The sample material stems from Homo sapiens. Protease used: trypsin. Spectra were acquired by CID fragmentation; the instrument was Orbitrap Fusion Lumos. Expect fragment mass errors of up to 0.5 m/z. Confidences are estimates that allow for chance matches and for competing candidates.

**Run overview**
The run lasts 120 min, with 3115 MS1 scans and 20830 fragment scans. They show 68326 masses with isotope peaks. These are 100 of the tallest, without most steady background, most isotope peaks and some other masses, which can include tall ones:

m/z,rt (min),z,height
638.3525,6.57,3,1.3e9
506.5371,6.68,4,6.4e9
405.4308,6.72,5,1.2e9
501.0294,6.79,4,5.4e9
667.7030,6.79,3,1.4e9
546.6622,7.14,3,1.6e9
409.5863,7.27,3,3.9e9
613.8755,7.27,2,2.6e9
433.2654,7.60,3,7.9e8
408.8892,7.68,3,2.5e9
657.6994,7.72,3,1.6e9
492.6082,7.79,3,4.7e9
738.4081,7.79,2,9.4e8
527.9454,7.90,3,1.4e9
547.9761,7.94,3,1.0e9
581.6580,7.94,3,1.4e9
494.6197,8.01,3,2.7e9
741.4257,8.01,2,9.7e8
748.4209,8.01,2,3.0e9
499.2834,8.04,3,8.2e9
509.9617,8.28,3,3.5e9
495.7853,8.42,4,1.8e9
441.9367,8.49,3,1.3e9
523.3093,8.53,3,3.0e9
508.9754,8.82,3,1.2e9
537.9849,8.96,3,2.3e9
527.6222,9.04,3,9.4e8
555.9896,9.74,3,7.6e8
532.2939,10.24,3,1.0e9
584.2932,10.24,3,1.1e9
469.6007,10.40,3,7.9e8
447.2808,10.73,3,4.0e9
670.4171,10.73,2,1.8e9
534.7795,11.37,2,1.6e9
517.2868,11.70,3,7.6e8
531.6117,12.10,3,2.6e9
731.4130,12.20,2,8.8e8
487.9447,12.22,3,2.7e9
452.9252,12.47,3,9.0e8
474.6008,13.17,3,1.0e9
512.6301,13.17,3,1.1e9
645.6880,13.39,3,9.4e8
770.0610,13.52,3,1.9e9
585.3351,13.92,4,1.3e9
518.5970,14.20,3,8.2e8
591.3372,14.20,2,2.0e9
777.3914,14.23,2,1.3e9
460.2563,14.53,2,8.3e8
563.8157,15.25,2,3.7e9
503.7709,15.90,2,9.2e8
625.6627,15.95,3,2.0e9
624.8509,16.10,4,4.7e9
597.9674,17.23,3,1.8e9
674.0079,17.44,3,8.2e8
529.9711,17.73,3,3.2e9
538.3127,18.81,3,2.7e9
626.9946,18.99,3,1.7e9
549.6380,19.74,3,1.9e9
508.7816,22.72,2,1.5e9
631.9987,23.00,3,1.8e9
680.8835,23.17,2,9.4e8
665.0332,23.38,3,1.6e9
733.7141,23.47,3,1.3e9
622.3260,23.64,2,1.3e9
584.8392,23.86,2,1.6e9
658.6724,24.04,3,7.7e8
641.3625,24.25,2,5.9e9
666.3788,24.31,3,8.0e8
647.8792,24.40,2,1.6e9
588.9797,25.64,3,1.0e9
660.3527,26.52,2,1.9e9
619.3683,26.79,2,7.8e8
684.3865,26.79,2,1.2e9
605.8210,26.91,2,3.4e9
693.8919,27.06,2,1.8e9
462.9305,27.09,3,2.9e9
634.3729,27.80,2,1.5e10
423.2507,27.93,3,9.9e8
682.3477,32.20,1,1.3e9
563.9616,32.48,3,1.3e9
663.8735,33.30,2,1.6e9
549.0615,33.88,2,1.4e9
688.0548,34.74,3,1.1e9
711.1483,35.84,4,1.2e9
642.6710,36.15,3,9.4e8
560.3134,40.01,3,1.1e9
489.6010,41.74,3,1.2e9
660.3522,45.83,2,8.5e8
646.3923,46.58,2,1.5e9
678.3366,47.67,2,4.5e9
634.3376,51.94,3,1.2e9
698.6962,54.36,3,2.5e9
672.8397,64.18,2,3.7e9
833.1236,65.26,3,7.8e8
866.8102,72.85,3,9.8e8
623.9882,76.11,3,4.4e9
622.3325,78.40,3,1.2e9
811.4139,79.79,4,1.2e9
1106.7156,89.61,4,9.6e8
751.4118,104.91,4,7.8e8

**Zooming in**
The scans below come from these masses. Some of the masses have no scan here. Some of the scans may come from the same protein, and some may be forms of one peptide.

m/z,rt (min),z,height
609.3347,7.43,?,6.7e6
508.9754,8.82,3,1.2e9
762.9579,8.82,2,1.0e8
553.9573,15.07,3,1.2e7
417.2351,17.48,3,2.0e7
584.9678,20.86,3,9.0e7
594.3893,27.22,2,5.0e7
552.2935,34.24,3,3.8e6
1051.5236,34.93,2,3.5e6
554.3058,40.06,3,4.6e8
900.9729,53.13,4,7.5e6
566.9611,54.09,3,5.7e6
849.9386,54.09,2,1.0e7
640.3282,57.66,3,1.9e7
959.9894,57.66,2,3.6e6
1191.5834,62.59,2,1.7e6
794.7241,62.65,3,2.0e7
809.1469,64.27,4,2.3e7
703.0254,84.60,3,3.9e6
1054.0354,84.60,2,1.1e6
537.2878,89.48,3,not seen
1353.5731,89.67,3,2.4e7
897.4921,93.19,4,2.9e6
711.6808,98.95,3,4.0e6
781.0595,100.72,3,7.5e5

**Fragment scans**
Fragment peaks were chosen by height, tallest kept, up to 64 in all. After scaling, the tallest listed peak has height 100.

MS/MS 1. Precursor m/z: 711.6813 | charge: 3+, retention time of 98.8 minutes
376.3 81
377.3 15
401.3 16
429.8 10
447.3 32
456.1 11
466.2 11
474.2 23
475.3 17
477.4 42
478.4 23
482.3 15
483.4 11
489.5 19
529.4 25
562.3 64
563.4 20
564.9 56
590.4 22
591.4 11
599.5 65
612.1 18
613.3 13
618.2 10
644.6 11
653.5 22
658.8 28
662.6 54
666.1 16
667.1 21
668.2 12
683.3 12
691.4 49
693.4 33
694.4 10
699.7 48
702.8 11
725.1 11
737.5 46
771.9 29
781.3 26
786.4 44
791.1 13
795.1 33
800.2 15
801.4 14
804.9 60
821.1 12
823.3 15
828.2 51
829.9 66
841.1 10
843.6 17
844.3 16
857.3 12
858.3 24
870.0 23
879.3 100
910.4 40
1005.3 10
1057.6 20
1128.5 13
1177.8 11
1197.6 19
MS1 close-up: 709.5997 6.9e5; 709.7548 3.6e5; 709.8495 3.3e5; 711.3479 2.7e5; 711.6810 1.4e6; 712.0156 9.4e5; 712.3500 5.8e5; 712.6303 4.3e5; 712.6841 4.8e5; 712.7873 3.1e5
Explained peaks: y1 (376.3), y1 13C (377.3), y2 (447.3), b7^2+ (529.4), y3 (562.3), y3 13C (563.4), b8^2+ (564.9), b9-H3PO4^2+ (599.5), y4 (691.4), b11-H3PO4^2+ (737.5), b11^2+ (786.4), b12-H3PO4^2+ (795.1), b13^2+ (879.3), b6 (910.4), b7 (1057.6), b8 (1128.5), b9-H3PO4 (1197.6)
Peptide matches:
  (tmt)-GYAFIEFAS(ph)FEDAK(tmt) - high

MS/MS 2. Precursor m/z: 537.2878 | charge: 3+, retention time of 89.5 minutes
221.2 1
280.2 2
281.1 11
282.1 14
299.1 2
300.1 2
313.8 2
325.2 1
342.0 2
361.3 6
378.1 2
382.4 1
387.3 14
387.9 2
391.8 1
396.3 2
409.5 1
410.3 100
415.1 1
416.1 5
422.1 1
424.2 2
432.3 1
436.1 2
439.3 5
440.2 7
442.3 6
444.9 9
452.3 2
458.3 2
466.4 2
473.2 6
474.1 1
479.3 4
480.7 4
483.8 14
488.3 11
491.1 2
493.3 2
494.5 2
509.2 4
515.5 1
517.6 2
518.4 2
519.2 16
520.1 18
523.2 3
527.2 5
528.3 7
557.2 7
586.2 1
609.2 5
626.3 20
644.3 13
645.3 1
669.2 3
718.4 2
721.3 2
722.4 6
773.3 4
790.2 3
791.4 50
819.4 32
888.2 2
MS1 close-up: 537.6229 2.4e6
Explained peaks: y7-H3PO4^2+ (361.3), y7^2+ (410.3), b2-H2O (440.2), y4 (442.3), b6^2+ (444.9), y8^2+ (483.8), y9^2+ (527.2), b3 (557.2), y5 (609.2), b4-H2O (626.3), b4 (644.3), b4 13C (645.3), b11^2+ (718.4), y7-H3PO4 (721.3), y6 (722.4), b5 (791.4), y7 (819.4)
Peptide matches:
  (tmt)-DLVSFPLS(ph)PAVR - high

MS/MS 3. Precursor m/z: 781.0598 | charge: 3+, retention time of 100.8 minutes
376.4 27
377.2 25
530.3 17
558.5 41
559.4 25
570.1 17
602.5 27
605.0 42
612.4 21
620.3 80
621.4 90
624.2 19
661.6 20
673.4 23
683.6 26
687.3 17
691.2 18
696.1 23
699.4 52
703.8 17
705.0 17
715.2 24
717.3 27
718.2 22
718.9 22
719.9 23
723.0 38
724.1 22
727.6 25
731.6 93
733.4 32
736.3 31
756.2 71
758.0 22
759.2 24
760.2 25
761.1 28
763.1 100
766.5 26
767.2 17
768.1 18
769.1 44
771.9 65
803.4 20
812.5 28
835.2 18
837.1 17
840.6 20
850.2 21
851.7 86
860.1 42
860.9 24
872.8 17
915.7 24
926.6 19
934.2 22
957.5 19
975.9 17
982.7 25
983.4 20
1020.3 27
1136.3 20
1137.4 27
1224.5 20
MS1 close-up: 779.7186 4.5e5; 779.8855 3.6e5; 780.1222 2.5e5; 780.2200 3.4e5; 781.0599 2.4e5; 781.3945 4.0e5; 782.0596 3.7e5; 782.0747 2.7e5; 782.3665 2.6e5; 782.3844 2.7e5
Explained peaks: b10^2+ (605.0), b11-H3PO4^2+ (612.4), b11^2+ (661.6), b12^2+ (705.0), b13-H3PO4^2+ (719.9), b13^2+ (769.1), b14^2+ (812.5), b15-H2O^2+ (860.1), b16^2+ (926.6), b17-H3PO4^2+ (934.2), b17^2+ (983.4)
Peptide matches:
  (tmt)-LVAAAS(ph)PSAMLSQSLDLSDR - medium

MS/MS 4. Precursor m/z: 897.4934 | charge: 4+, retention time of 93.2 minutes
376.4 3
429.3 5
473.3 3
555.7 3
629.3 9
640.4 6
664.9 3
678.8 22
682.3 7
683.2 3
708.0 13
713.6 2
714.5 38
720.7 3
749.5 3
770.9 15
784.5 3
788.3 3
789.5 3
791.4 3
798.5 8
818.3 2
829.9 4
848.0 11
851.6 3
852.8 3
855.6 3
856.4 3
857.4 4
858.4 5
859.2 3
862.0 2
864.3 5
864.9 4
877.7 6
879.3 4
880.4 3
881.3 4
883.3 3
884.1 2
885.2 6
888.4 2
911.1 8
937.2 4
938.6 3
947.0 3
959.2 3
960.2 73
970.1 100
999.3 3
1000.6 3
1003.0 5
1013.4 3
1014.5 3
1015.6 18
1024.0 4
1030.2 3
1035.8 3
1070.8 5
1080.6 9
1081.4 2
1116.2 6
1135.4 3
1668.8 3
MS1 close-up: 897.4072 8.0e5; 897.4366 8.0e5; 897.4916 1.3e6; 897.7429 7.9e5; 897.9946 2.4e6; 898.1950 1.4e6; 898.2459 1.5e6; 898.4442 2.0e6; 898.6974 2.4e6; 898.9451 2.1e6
Explained peaks: y1 (376.4), b2 (429.3), b10^2+ (629.3), b11^2+ (678.8), b5 (682.3), b5 13C (683.2), y8^2+ (708.0), b12^2+ (714.5), y9-H3PO4^2+ (749.5), b13^2+ (770.9), y9^2+ (798.5), b7-NH3 (881.3), y12-H3PO4^2+ (911.1), y12^2+ or y6 (960.2), b8 (999.3), y13^2+ (1024.0), y14^2+ (1080.6), y15^2+ (1116.2), b14 (1668.8)
Peptide matches:
  (tmt)-AQPGVSETEEVALQPLLT(ph)PK(tmt)DEVQLK(tmt) - fairly high

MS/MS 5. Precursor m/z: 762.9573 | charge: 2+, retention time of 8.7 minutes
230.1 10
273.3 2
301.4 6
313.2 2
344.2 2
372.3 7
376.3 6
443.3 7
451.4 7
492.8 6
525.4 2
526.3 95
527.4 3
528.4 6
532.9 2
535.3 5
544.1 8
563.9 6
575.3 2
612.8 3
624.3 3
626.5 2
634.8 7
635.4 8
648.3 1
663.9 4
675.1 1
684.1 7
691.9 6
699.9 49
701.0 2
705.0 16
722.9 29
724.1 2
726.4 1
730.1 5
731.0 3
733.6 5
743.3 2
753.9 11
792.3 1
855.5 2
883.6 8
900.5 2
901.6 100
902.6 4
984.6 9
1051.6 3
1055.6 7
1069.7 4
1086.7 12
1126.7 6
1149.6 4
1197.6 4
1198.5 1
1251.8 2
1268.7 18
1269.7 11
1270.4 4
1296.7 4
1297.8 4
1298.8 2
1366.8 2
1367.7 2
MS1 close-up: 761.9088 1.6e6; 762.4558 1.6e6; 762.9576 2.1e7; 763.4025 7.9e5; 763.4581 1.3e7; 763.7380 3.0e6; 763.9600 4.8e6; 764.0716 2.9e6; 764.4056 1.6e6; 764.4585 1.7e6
Explained peaks: a1 (273.3), b1 (301.4), a2 (344.2), b2 (372.3), y1 (376.3), b3 (443.3), y4^2+ (451.4), y5-H3PO4^2+ (492.8), b4-H3PO4 or b7-H3PO4^2+ (526.3), y6-H3PO4^2+ (528.4), y7-H3PO4^2+ (563.9), b4 (624.3), y2 (733.6), precursor-H2O^2+ (753.9), b6 (792.3), y4-H2O (883.6), y4 (901.6), y4 13C (902.6), y5-H3PO4 (984.6), b7-H3PO4 (1051.6), y6-H3PO4 (1055.6), y7-H3PO4 (1126.7), b7 (1149.6)
Peptide matches:
  (tmt)-AAAT(ph)PAK(tmt)K(tmt) - high

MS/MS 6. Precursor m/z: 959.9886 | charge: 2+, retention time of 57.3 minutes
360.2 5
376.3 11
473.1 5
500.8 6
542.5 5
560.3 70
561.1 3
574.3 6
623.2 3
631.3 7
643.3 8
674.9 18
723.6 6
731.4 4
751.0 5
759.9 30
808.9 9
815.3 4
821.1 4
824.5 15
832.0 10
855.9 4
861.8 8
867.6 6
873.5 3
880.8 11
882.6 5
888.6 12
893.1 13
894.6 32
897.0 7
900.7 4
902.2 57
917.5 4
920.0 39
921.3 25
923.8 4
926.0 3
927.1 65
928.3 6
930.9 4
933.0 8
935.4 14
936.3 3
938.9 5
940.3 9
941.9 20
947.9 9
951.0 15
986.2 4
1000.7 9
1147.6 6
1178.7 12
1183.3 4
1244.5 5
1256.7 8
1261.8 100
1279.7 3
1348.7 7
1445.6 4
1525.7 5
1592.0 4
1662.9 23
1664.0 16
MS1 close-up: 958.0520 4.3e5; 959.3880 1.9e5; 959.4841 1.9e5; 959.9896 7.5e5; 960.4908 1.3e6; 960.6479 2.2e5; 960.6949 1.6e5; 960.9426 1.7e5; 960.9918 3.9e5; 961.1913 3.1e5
Explained peaks: b3 (360.2), y1 (376.3), b4 (473.1), b5 or y3 (560.3), y4-H3PO4 (643.3), y8-H3PO4^2+ (674.9), y9-H3PO4^2+ (731.4), y10-H3PO4^2+ (759.9), y10^2+ (808.9), y11-H3PO4^2+ (824.5), y11^2+ (873.5), precursor-H2O^2+ (951.0), y5-H3PO4 (1000.7), y6-H3PO4 (1147.6), b8 (1178.7), y7-H3PO4 or b9-H3PO4 (1261.8), y8-H3PO4 (1348.7), b11-H3PO4 (1445.6), b11-H2O (1525.7)
Peptide matches:
  (ac)-MEGISNFK(tmt)T(ph)PSK(tmt) - medium
  (ac)-MEGISNFK(tmt)TPS(ph)K(tmt) - very low

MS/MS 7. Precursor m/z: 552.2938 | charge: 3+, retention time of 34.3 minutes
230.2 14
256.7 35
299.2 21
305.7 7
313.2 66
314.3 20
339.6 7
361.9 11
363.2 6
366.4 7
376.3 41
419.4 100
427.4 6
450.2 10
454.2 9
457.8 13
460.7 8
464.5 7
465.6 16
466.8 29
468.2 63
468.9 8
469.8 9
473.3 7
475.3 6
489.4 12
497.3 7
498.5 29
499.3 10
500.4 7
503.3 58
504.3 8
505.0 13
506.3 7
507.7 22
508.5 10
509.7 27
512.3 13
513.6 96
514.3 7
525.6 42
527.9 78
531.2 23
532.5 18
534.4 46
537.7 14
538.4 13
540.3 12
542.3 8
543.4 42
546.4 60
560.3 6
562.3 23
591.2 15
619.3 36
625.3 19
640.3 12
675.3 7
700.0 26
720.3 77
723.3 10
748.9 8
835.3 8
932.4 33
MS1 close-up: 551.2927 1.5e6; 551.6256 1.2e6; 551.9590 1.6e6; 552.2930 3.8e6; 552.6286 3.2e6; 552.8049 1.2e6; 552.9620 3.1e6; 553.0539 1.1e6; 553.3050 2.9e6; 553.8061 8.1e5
Explained peaks: b3-H3PO4^2+ (256.7), b3^2+ (305.7), b4-H3PO4^2+ (313.2), b5-H3PO4^2+ or b4^2+ (361.9), y1 (376.3), b6-H3PO4^2+ (419.4), y6^2+ (466.8), b6^2+ (468.2), b7-H3PO4^2+ (469.8), b8-H3PO4^2+ (498.5), b7-H2O^2+ (509.7), b3-H3PO4 (512.3), y7-H2O^2+ (514.3), b8-H2O^2+ (538.4), precursor-H2O^3+ (546.4), y2 (562.3), b9-H3PO4^2+ (591.2), y3 (619.3), b4-H3PO4 (625.3), b9^2+ (640.3), y4 (720.3), b4 (723.3), y5 (835.3), y6 (932.4)
Peptide matches:
  (tmt)-RGS(ph)LPDTGWK(tmt) - high

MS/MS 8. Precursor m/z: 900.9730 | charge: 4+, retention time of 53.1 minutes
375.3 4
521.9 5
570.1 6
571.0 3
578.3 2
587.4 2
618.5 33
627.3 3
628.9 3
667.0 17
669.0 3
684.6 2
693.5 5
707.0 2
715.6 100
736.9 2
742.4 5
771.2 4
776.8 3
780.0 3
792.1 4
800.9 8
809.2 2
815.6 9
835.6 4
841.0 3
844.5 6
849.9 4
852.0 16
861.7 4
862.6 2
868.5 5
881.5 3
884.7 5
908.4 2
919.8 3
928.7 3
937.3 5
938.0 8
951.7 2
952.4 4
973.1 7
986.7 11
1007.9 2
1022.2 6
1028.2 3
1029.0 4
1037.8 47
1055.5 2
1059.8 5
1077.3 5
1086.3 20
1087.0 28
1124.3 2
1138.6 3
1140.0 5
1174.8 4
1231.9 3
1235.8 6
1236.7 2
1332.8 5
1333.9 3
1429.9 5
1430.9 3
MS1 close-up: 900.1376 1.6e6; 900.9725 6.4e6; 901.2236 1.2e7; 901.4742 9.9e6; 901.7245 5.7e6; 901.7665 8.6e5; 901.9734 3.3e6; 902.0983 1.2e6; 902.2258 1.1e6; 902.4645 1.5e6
Explained peaks: y3 (375.3), b7-H3PO4^2+ (578.3), y5 (587.4), y9^2+ (618.5), b8-H3PO4^2+ (628.9), y10^2+ (667.0), b9-H3PO4^2+ (693.5), y11^2+ (715.6), b10-H3PO4^2+ (736.9), b11-H3PO4^2+ (800.9), y13^2+ (815.6), b12-H3PO4^2+ (844.5), b4-NH3 (881.5), b14^2+ (986.7), b15^2+ (1022.2), b16-H3PO4^2+ (1037.8), y18^2+ (1059.8), b17-H3PO4^2+ (1086.3), b16^2+ (1087.0), y19^2+ (1124.3), y8 (1138.6), y10 (1332.8), y10 13C (1333.9), y11 (1429.9), y11 13C (1430.9)
Peptide matches:
  (tmt)-SK(tmt)GS(ph)LEITESQSADAEPPPPPK(tmt)PDLSR - medium
  (tmt)-S(ph)K(tmt)GSLEITESQSADAEPPPPPK(tmt)PDLSR - very low

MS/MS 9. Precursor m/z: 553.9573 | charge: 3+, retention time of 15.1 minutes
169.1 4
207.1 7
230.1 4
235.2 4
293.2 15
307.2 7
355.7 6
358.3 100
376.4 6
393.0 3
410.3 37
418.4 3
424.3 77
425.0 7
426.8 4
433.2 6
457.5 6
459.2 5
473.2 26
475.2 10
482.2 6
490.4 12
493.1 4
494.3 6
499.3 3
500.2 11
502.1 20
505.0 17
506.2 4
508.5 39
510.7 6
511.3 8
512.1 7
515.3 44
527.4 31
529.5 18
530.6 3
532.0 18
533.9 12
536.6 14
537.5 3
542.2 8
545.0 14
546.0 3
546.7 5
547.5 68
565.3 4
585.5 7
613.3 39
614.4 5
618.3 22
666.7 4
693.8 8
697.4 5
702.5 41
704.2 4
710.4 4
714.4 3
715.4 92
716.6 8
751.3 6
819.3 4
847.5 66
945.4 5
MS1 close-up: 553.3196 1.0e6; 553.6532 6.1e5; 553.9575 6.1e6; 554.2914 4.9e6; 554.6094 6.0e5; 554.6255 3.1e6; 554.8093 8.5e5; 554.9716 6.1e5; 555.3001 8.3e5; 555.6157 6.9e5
Explained peaks: y6^2+ or y1-H2O (358.3), y1 (376.4), b6-H3PO4^2+ (424.3), y7^2+ (426.8), y2 (433.2), b7-H3PO4^2+ or b6^2+ (473.2), y8^2+ (475.2), y3 (490.4), b2-NH3 (494.3), b3-H3PO4 (500.2), b8-H3PO4^2+ (508.5), b2 (511.3), y4-H2O (529.5), y4-H2O 13C (530.6), y9^2+ (532.0), y4 (547.5), b10-H3PO4^2+ (565.3), b4-H3PO4 (613.3), y5 (618.3), b5-H3PO4 (710.4), y6 (715.4), y6 13C (716.6), b6-H3PO4 (847.5), b6 (945.4)
Peptide matches:
  (tmt)-S(ph)NSLPHPAGGGK(tmt) - fairly high
  (tmt)-SNS(ph)LPHPAGGGK(tmt) - very low

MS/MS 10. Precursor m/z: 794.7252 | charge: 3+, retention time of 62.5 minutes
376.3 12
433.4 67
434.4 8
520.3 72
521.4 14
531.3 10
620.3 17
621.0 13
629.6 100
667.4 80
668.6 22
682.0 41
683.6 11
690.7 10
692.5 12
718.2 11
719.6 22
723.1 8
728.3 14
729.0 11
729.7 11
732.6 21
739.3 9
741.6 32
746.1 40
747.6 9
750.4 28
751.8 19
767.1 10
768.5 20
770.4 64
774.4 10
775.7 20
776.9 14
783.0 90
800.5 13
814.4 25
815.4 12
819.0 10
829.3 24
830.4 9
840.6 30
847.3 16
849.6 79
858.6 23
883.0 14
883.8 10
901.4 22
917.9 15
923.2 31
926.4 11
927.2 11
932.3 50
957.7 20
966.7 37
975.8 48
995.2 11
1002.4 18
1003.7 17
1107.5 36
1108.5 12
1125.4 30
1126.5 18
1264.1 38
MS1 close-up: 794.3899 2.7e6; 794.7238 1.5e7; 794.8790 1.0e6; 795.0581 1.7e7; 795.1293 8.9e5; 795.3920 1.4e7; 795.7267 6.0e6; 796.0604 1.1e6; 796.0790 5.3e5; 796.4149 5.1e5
Explained peaks: y1 (376.3), y2 (433.4), y2 13C (434.4), y3 (520.3), y3 13C (521.4), b3 (531.3), y10^2+ (629.6), y4 (667.4), b11-H2O^2+ (682.0), b11^2+ (690.7), b12-H3PO4^2+ (692.5), y12-H3PO4^2+ or y11^2+ (719.6), b5-H2O (728.3), b12^2+ (741.6), y12^2+ (768.5), y5 (814.4), y5 13C (815.4), y13^2+ (819.0), b6 (847.3), b14-H2O^2+ (849.6), b14^2+ (858.6), y14^2+ or b15-H3PO4^2+ (883.0), y6 (901.4), b15^2+ (932.3), b16^2+ (975.8), y7 (1002.4), b8-H2O (1107.5), b8-H2O 13C (1108.5), b8 (1125.4), b8 13C (1126.5)
Peptide matches:
  (tmt)-TAESQTPT(ph)PSATSFFSGK(tmt) - fairly high
  (tmt)-TAESQTPTPS(ph)ATSFFSGK(tmt) - very low

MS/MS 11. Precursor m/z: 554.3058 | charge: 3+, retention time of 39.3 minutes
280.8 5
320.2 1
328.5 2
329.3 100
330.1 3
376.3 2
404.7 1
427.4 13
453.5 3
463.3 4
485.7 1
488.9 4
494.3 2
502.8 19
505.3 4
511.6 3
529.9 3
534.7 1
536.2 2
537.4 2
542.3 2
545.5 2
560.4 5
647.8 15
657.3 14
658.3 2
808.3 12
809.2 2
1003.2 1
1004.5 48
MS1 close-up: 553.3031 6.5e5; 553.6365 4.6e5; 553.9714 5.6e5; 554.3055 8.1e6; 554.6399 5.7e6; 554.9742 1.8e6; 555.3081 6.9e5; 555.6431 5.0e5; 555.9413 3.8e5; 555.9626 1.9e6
Explained peaks: y3^2+ (280.8), y4^2+ (329.3), y1 (376.3), y6^2+ (427.4), y2 (463.3), b7^2+ (502.8), y3 (560.4), y4 (657.3), y4 13C (658.3), b5 (808.3), b5 13C (809.2), b7 (1004.5)
Peptide matches:
  (tmt)-SNS(ph)PLPVPPSK(tmt) - medium
  (tmt)-S(ph)NSPLPVPPSK(tmt) - very low

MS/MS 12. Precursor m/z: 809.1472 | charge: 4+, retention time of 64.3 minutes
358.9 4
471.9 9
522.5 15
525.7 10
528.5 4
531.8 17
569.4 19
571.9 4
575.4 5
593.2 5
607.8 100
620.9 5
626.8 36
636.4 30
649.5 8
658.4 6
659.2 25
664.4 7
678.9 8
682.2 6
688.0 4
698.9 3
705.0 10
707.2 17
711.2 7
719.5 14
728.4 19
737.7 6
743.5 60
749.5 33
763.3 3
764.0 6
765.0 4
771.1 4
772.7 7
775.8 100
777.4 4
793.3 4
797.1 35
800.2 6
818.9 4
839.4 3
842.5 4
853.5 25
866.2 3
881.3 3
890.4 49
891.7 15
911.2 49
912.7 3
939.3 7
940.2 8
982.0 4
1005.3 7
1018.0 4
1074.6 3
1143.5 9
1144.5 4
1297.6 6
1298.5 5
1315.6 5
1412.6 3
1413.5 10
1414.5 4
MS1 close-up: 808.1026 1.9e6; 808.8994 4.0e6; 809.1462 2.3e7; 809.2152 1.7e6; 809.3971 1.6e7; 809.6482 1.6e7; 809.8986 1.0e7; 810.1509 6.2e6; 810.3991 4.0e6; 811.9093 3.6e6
Explained peaks: none made
Peptide matches: no reliable match

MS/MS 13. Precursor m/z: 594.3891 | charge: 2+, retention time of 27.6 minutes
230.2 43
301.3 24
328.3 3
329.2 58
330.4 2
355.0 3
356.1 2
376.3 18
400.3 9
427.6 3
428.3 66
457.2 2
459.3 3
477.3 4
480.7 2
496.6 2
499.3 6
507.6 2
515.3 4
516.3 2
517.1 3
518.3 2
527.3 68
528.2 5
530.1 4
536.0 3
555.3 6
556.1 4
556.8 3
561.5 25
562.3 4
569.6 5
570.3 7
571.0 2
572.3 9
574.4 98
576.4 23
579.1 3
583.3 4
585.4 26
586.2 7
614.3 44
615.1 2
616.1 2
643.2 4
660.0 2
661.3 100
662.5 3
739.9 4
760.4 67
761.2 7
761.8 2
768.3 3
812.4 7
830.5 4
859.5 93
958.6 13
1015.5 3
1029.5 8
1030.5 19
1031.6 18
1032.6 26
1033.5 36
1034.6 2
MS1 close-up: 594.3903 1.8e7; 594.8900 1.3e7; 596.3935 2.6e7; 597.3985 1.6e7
Explained peaks: a1 (301.3), b1 (329.2), y1 (376.3), a2 (400.3), b2 (428.3), y2-H2O (459.3), y2 (477.3), a3 (499.3), b3 (527.3), b3 13C (528.2), y3 (574.4), precursor-H2O^2+ (585.4), b4 (614.3), y4 (661.3), y4 13C (662.5), y5 (760.4), b6 (812.4), y6 (859.5)
Peptide matches:
  (tmt)-VVVSPTK(tmt) - high

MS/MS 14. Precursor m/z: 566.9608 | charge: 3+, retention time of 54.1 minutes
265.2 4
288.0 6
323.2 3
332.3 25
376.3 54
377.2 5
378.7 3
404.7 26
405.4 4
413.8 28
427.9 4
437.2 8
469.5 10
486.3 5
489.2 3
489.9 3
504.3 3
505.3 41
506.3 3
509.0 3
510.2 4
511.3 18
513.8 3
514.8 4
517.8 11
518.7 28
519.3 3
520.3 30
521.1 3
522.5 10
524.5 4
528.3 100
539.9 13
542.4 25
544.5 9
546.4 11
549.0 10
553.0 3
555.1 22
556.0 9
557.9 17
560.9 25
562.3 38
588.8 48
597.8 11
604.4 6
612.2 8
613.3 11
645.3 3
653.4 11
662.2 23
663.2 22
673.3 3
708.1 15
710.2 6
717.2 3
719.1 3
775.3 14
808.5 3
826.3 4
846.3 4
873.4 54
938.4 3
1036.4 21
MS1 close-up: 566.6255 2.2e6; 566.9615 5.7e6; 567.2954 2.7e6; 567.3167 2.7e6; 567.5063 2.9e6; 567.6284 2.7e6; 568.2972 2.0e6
Explained peaks: y4^2+ (332.3), y1 (376.3), y1 13C (377.2), y5-H2O^2+ (404.7), y5^2+ (413.8), b5^2+ (437.2), y2 (505.3), y2 13C (506.3), b2 (510.2), b6^2+ (518.7), b7-H3PO4^2+ (520.3), b8-H3PO4^2+ (549.0), y3 (562.3), b8-H2O^2+ (588.8), b8^2+ (597.8), b9-H3PO4^2+ (613.3), y4-H2O (645.3), b9-H2O^2+ (653.4), b9^2+ (662.2), b4 (710.2), b5 (873.4), b6-H3PO4 (938.4), b6 (1036.4)
Peptide matches:
  (tmt)-S(ph)ISLYYTGEK(tmt) - medium
  (tmt)-SIS(ph)LYYTGEK(tmt) - very low

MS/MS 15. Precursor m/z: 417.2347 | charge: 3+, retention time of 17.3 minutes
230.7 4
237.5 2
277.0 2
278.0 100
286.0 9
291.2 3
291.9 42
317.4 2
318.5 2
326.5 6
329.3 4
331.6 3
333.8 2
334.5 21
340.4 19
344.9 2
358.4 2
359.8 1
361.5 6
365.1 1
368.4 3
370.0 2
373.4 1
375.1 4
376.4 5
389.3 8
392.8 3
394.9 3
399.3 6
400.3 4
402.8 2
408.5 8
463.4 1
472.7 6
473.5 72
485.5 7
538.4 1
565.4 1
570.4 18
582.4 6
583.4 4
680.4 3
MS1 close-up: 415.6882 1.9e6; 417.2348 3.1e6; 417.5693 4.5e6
Explained peaks: y3^2+ (286.0), b4-H3PO4^2+ (291.9), y4^2+ (334.5), b5-H3PO4^2+ (340.4), y1 (376.4), y2 (473.5), b3-H3PO4 (485.5), y3 (570.4), b4-H3PO4 (582.4), b4 (680.4)
Peptide matches:
  (tmt)-SVS(ph)PPPK(tmt) - medium
  (tmt)-S(ph)VSPPPK(tmt) - very low

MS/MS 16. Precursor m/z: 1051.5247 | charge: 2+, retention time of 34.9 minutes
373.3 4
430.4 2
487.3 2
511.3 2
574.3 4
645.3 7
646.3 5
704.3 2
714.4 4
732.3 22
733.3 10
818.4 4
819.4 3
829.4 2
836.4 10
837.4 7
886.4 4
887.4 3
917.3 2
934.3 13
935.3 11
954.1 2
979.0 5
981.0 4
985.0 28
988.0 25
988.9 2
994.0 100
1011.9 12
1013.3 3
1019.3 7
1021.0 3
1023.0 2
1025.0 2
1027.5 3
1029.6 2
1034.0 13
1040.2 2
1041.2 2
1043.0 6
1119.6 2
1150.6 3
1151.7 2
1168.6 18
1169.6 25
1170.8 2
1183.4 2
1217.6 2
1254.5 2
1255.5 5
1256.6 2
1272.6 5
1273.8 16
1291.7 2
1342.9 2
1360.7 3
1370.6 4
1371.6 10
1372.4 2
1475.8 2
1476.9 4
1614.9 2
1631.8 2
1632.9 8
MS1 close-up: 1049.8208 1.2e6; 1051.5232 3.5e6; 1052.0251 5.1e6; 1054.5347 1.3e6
Explained peaks: y3 (373.3), b2 (430.4), b3 (487.3), y10-H3PO4^2+ (511.3), b4 (574.3), b5 (645.3), a6 (704.3), b6-H2O (714.4), b6 (732.3), b6 13C (733.3), b7 (829.4), y8-H3PO4 (836.4), b8 (886.4), y8 (934.3), y10 (1119.6), b11-H2O (1150.6), b11 (1168.6), y12-H2O (1255.5), y13-H3PO4 (1272.6), y12 (1273.8), y13 (1370.6), b14 (1475.8), b16-H3PO4 (1631.8)
Peptide matches:
  (tmt)-SLGSASPGPGQPPLSS(ph)PTR - medium
  (tmt)-SLGSASPGPGQPPLS(ph)SPTR - very low

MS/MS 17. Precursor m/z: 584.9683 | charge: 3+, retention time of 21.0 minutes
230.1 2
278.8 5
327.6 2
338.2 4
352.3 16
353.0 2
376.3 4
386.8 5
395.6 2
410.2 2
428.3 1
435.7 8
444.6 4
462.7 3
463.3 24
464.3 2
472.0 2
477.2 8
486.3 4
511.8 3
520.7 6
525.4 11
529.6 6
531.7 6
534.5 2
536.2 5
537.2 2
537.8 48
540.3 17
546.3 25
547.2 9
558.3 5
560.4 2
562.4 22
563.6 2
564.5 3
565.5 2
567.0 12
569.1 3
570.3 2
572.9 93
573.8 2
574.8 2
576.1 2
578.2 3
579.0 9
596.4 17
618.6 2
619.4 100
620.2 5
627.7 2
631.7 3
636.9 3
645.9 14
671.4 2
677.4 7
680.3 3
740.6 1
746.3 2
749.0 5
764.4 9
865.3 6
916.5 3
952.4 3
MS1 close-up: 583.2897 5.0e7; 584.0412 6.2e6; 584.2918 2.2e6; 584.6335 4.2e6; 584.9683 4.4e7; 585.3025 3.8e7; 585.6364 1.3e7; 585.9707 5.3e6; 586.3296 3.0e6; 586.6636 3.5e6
Explained peaks: b3-H3PO4^2+ (278.8), b4-H3PO4^2+ (352.3), y1 (376.3), b5-H2O^2+ (435.7), y2 (463.3), y2 13C (464.3), y7^2+ (477.2), b6-H2O^2+ (486.3), y3 (562.4), y3 13C (563.6), precursor-H2O^3+ (579.0), b8^2+ (596.4), b9^2+ (645.9), y4 (677.4), y5 (764.4)
Peptide matches:
  (tmt)-RTS(ph)FSTSDVSK(tmt) - medium
  (tmt)-RT(ph)SFSTSDVSK(tmt) - very low

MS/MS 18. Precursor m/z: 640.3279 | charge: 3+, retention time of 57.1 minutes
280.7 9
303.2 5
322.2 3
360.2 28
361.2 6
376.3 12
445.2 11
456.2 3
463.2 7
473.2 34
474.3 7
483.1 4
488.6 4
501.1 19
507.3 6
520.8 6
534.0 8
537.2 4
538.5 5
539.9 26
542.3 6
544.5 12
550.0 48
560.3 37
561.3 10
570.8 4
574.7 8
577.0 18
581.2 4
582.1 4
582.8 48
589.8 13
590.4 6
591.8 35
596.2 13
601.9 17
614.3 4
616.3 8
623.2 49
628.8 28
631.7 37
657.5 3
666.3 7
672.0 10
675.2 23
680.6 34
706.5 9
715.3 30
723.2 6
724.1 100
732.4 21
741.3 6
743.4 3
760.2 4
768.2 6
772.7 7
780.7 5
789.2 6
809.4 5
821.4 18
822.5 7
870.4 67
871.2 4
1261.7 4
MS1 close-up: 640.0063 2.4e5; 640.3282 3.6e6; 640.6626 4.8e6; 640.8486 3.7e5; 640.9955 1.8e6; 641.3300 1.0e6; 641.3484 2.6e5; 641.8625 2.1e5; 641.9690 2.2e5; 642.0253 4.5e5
Explained peaks: y3^2+ or b5^2+ (280.7), b2 (303.2), y4-H3PO4^2+ (322.2), b3 (360.2), b3 13C (361.2), y1 (376.3), a4 or y2-H2O (445.2), y2 (463.2), b4 (473.2), b4 13C (474.3), y10^3+ (539.9), y5^2+ (550.0), b5 (560.3), b5 13C (561.3), y11^3+ (582.8), b8^2+ (589.8), y6^2+ (623.2), y7-H3PO4^2+ or b9-H3PO4^2+ (631.7), y8-H3PO4^2+ (675.2), y7^2+ or b9^2+ (680.6), y8^2+ (724.1), y4 (741.3), y9^2+ (780.7), b7 (821.4), b7 13C (822.5)
Peptide matches:
  (ac)-MEGISNFK(tmt)T(ph)PSK(tmt) - high

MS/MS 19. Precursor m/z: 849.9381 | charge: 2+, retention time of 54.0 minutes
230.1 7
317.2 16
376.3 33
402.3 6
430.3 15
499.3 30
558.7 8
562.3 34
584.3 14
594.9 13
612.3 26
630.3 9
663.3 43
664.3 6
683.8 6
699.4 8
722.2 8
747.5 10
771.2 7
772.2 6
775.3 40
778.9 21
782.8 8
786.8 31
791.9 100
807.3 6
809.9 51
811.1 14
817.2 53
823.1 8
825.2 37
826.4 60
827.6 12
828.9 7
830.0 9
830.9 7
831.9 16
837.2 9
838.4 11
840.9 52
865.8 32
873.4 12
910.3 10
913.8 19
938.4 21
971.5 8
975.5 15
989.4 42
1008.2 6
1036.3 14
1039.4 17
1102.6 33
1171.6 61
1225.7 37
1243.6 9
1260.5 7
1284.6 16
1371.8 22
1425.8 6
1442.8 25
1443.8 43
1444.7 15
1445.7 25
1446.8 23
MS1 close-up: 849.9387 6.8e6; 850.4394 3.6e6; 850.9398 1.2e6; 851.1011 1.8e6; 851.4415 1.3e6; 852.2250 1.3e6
Explained peaks: b1 (317.2), y1 (376.3), a2 (402.3), b2 (430.3), b3-H3PO4 (499.3), y3 (562.3), b4-H3PO4 (612.3), y4 (663.3), y4 13C (664.3), y5 (826.4), y5 13C (827.6), precursor-H2O^2+ (840.9), b5 (873.4), b6-H3PO4 (938.4), y6-H2O (971.5), y6 (989.4), b7-H3PO4 (1039.4), y7 (1102.6), y8-H3PO4 (1171.6), b9-H3PO4 (1225.7), y9-H3PO4 (1284.6)
Peptide matches:
  (tmt)-SIS(ph)LYYTGEK(tmt) - high

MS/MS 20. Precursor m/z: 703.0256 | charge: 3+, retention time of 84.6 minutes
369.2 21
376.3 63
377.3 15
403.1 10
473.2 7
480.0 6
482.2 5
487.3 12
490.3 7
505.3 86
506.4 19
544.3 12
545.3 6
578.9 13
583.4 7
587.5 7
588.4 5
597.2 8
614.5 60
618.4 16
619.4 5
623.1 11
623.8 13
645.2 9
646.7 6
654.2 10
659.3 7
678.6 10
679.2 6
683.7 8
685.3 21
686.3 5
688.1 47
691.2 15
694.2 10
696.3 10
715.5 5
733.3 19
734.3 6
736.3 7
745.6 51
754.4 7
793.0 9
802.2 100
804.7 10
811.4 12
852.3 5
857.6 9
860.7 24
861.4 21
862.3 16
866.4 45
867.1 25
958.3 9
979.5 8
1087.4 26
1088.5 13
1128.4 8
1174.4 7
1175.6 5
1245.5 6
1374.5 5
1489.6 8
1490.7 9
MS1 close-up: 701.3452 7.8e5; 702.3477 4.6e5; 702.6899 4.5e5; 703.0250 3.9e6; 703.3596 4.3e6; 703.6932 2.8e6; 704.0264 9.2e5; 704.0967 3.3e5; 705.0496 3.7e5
Explained peaks: y1 (376.3), y2-H2O (487.3), y2 (505.3), y2 13C (506.4), b7^2+ (544.3), b8-H2O^2+ (578.9), b3 (597.2), b9-H2O^2+ (614.5), y3 (618.4), y3 13C (619.4), b9^2+ (623.1), b10^2+ (688.1), b4 (696.3), y4-H2O (715.5), y4 (733.3), y4 13C (734.3), b11-H2O^2+ (736.3), b11^2+ (745.6), b12-H2O^2+ (793.0), b12^2+ (802.2), b5 (811.4), b13-H2O^2+ or y13-NH3^2+ (857.6), b13^2+ or y13^2+ (866.4), b6 (958.3), b7 (1087.4), b7 13C (1088.5), b8 (1174.4), b8 13C (1175.6), b9 (1245.5), b10 (1374.5), b11 (1489.6)
Peptide matches:
  (tmt)-FGYVDFESAEDLEK(tmt) - high

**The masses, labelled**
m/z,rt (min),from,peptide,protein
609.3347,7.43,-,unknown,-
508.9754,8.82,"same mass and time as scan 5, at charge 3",(tmt)-AAAT(ph)PAK(tmt)K(tmt),NCL
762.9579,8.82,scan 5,(tmt)-AAAT(ph)PAK(tmt)K(tmt),NCL
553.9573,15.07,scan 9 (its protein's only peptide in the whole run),(tmt)-S(ph)NSLPHPAGGGK(tmt) (site uncertain),DMWD (rests on one peptide)
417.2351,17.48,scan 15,(tmt)-SVS(ph)PPPK(tmt) (site uncertain),SRSF6
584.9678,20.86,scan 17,(tmt)-RTS(ph)FSTSDVSK(tmt) (site uncertain),MYO9B
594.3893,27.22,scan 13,(tmt)-VVVSPTK(tmt),NCL
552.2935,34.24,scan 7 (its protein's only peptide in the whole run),(tmt)-RGS(ph)LPDTGWK(tmt),LRP4 (rests on one peptide)
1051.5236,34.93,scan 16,(tmt)-SLGSASPGPGQPPLSS(ph)PTR (site uncertain),ZDHHC5
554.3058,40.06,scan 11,(tmt)-SNS(ph)PLPVPPSK(tmt) (site uncertain),SRSF6
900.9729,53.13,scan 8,(tmt)-SK(tmt)GS(ph)LEITESQSADAEPPPPPK(tmt)PDLSR (site uncertain),ZDHHC5
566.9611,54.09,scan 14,(tmt)-S(ph)ISLYYTGEK(tmt) (site uncertain),NCL
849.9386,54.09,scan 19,(tmt)-SIS(ph)LYYTGEK(tmt),NCL
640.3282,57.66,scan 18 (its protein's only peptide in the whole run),(ac)-MEGISNFK(tmt)T(ph)PSK(tmt),PBK (rests on one peptide)
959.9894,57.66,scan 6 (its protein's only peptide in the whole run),(ac)-MEGISNFK(tmt)T(ph)PSK(tmt) (site uncertain),PBK (rests on one peptide)
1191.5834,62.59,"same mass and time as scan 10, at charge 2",(tmt)-TAESQTPT(ph)PSATSFFSGK(tmt) (site uncertain),ADAR
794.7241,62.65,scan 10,(tmt)-TAESQTPT(ph)PSATSFFSGK(tmt) (site uncertain),ADAR
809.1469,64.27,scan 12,unknown,-
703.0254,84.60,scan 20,(tmt)-FGYVDFESAEDLEK(tmt),NCL
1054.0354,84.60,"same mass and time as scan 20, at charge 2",(tmt)-FGYVDFESAEDLEK(tmt),NCL
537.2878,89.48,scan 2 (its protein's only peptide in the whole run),(tmt)-DLVSFPLS(ph)PAVR,RAD51C (rests on one peptide)
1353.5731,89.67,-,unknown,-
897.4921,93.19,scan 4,(tmt)-AQPGVSETEEVALQPLLT(ph)PK(tmt)DEVQLK(tmt),ZDHHC5
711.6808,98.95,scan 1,(tmt)-GYAFIEFAS(ph)FEDAK(tmt),NCL
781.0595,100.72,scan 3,(tmt)-LVAAAS(ph)PSAMLSQSLDLSDR (uncertain),"MYO9B, if the peptide is right"

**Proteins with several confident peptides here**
- Scans 1, 5, 13, 14, 19 and 20: 5 peptides of Nucleolin (NCL, P19338). These scans cover residues 64-70, 89-96, 349-362, 458-467 and 524-537 of its 710 residues.
- Scans 4, 8 and 16: 3 peptides of Palmitoyltransferase ZDHHC5 (ZDHHC5, Q9C0B5). These scans cover residues 296-322, 642-667 and 679-697 of its 715 residues.
- Scans 11 and 15: 2 peptides of Serine/arginine-rich splicing factor 6 (SRSF6, Q13247). These scans cover residues 301-311 and 314-320 of its 344 residues.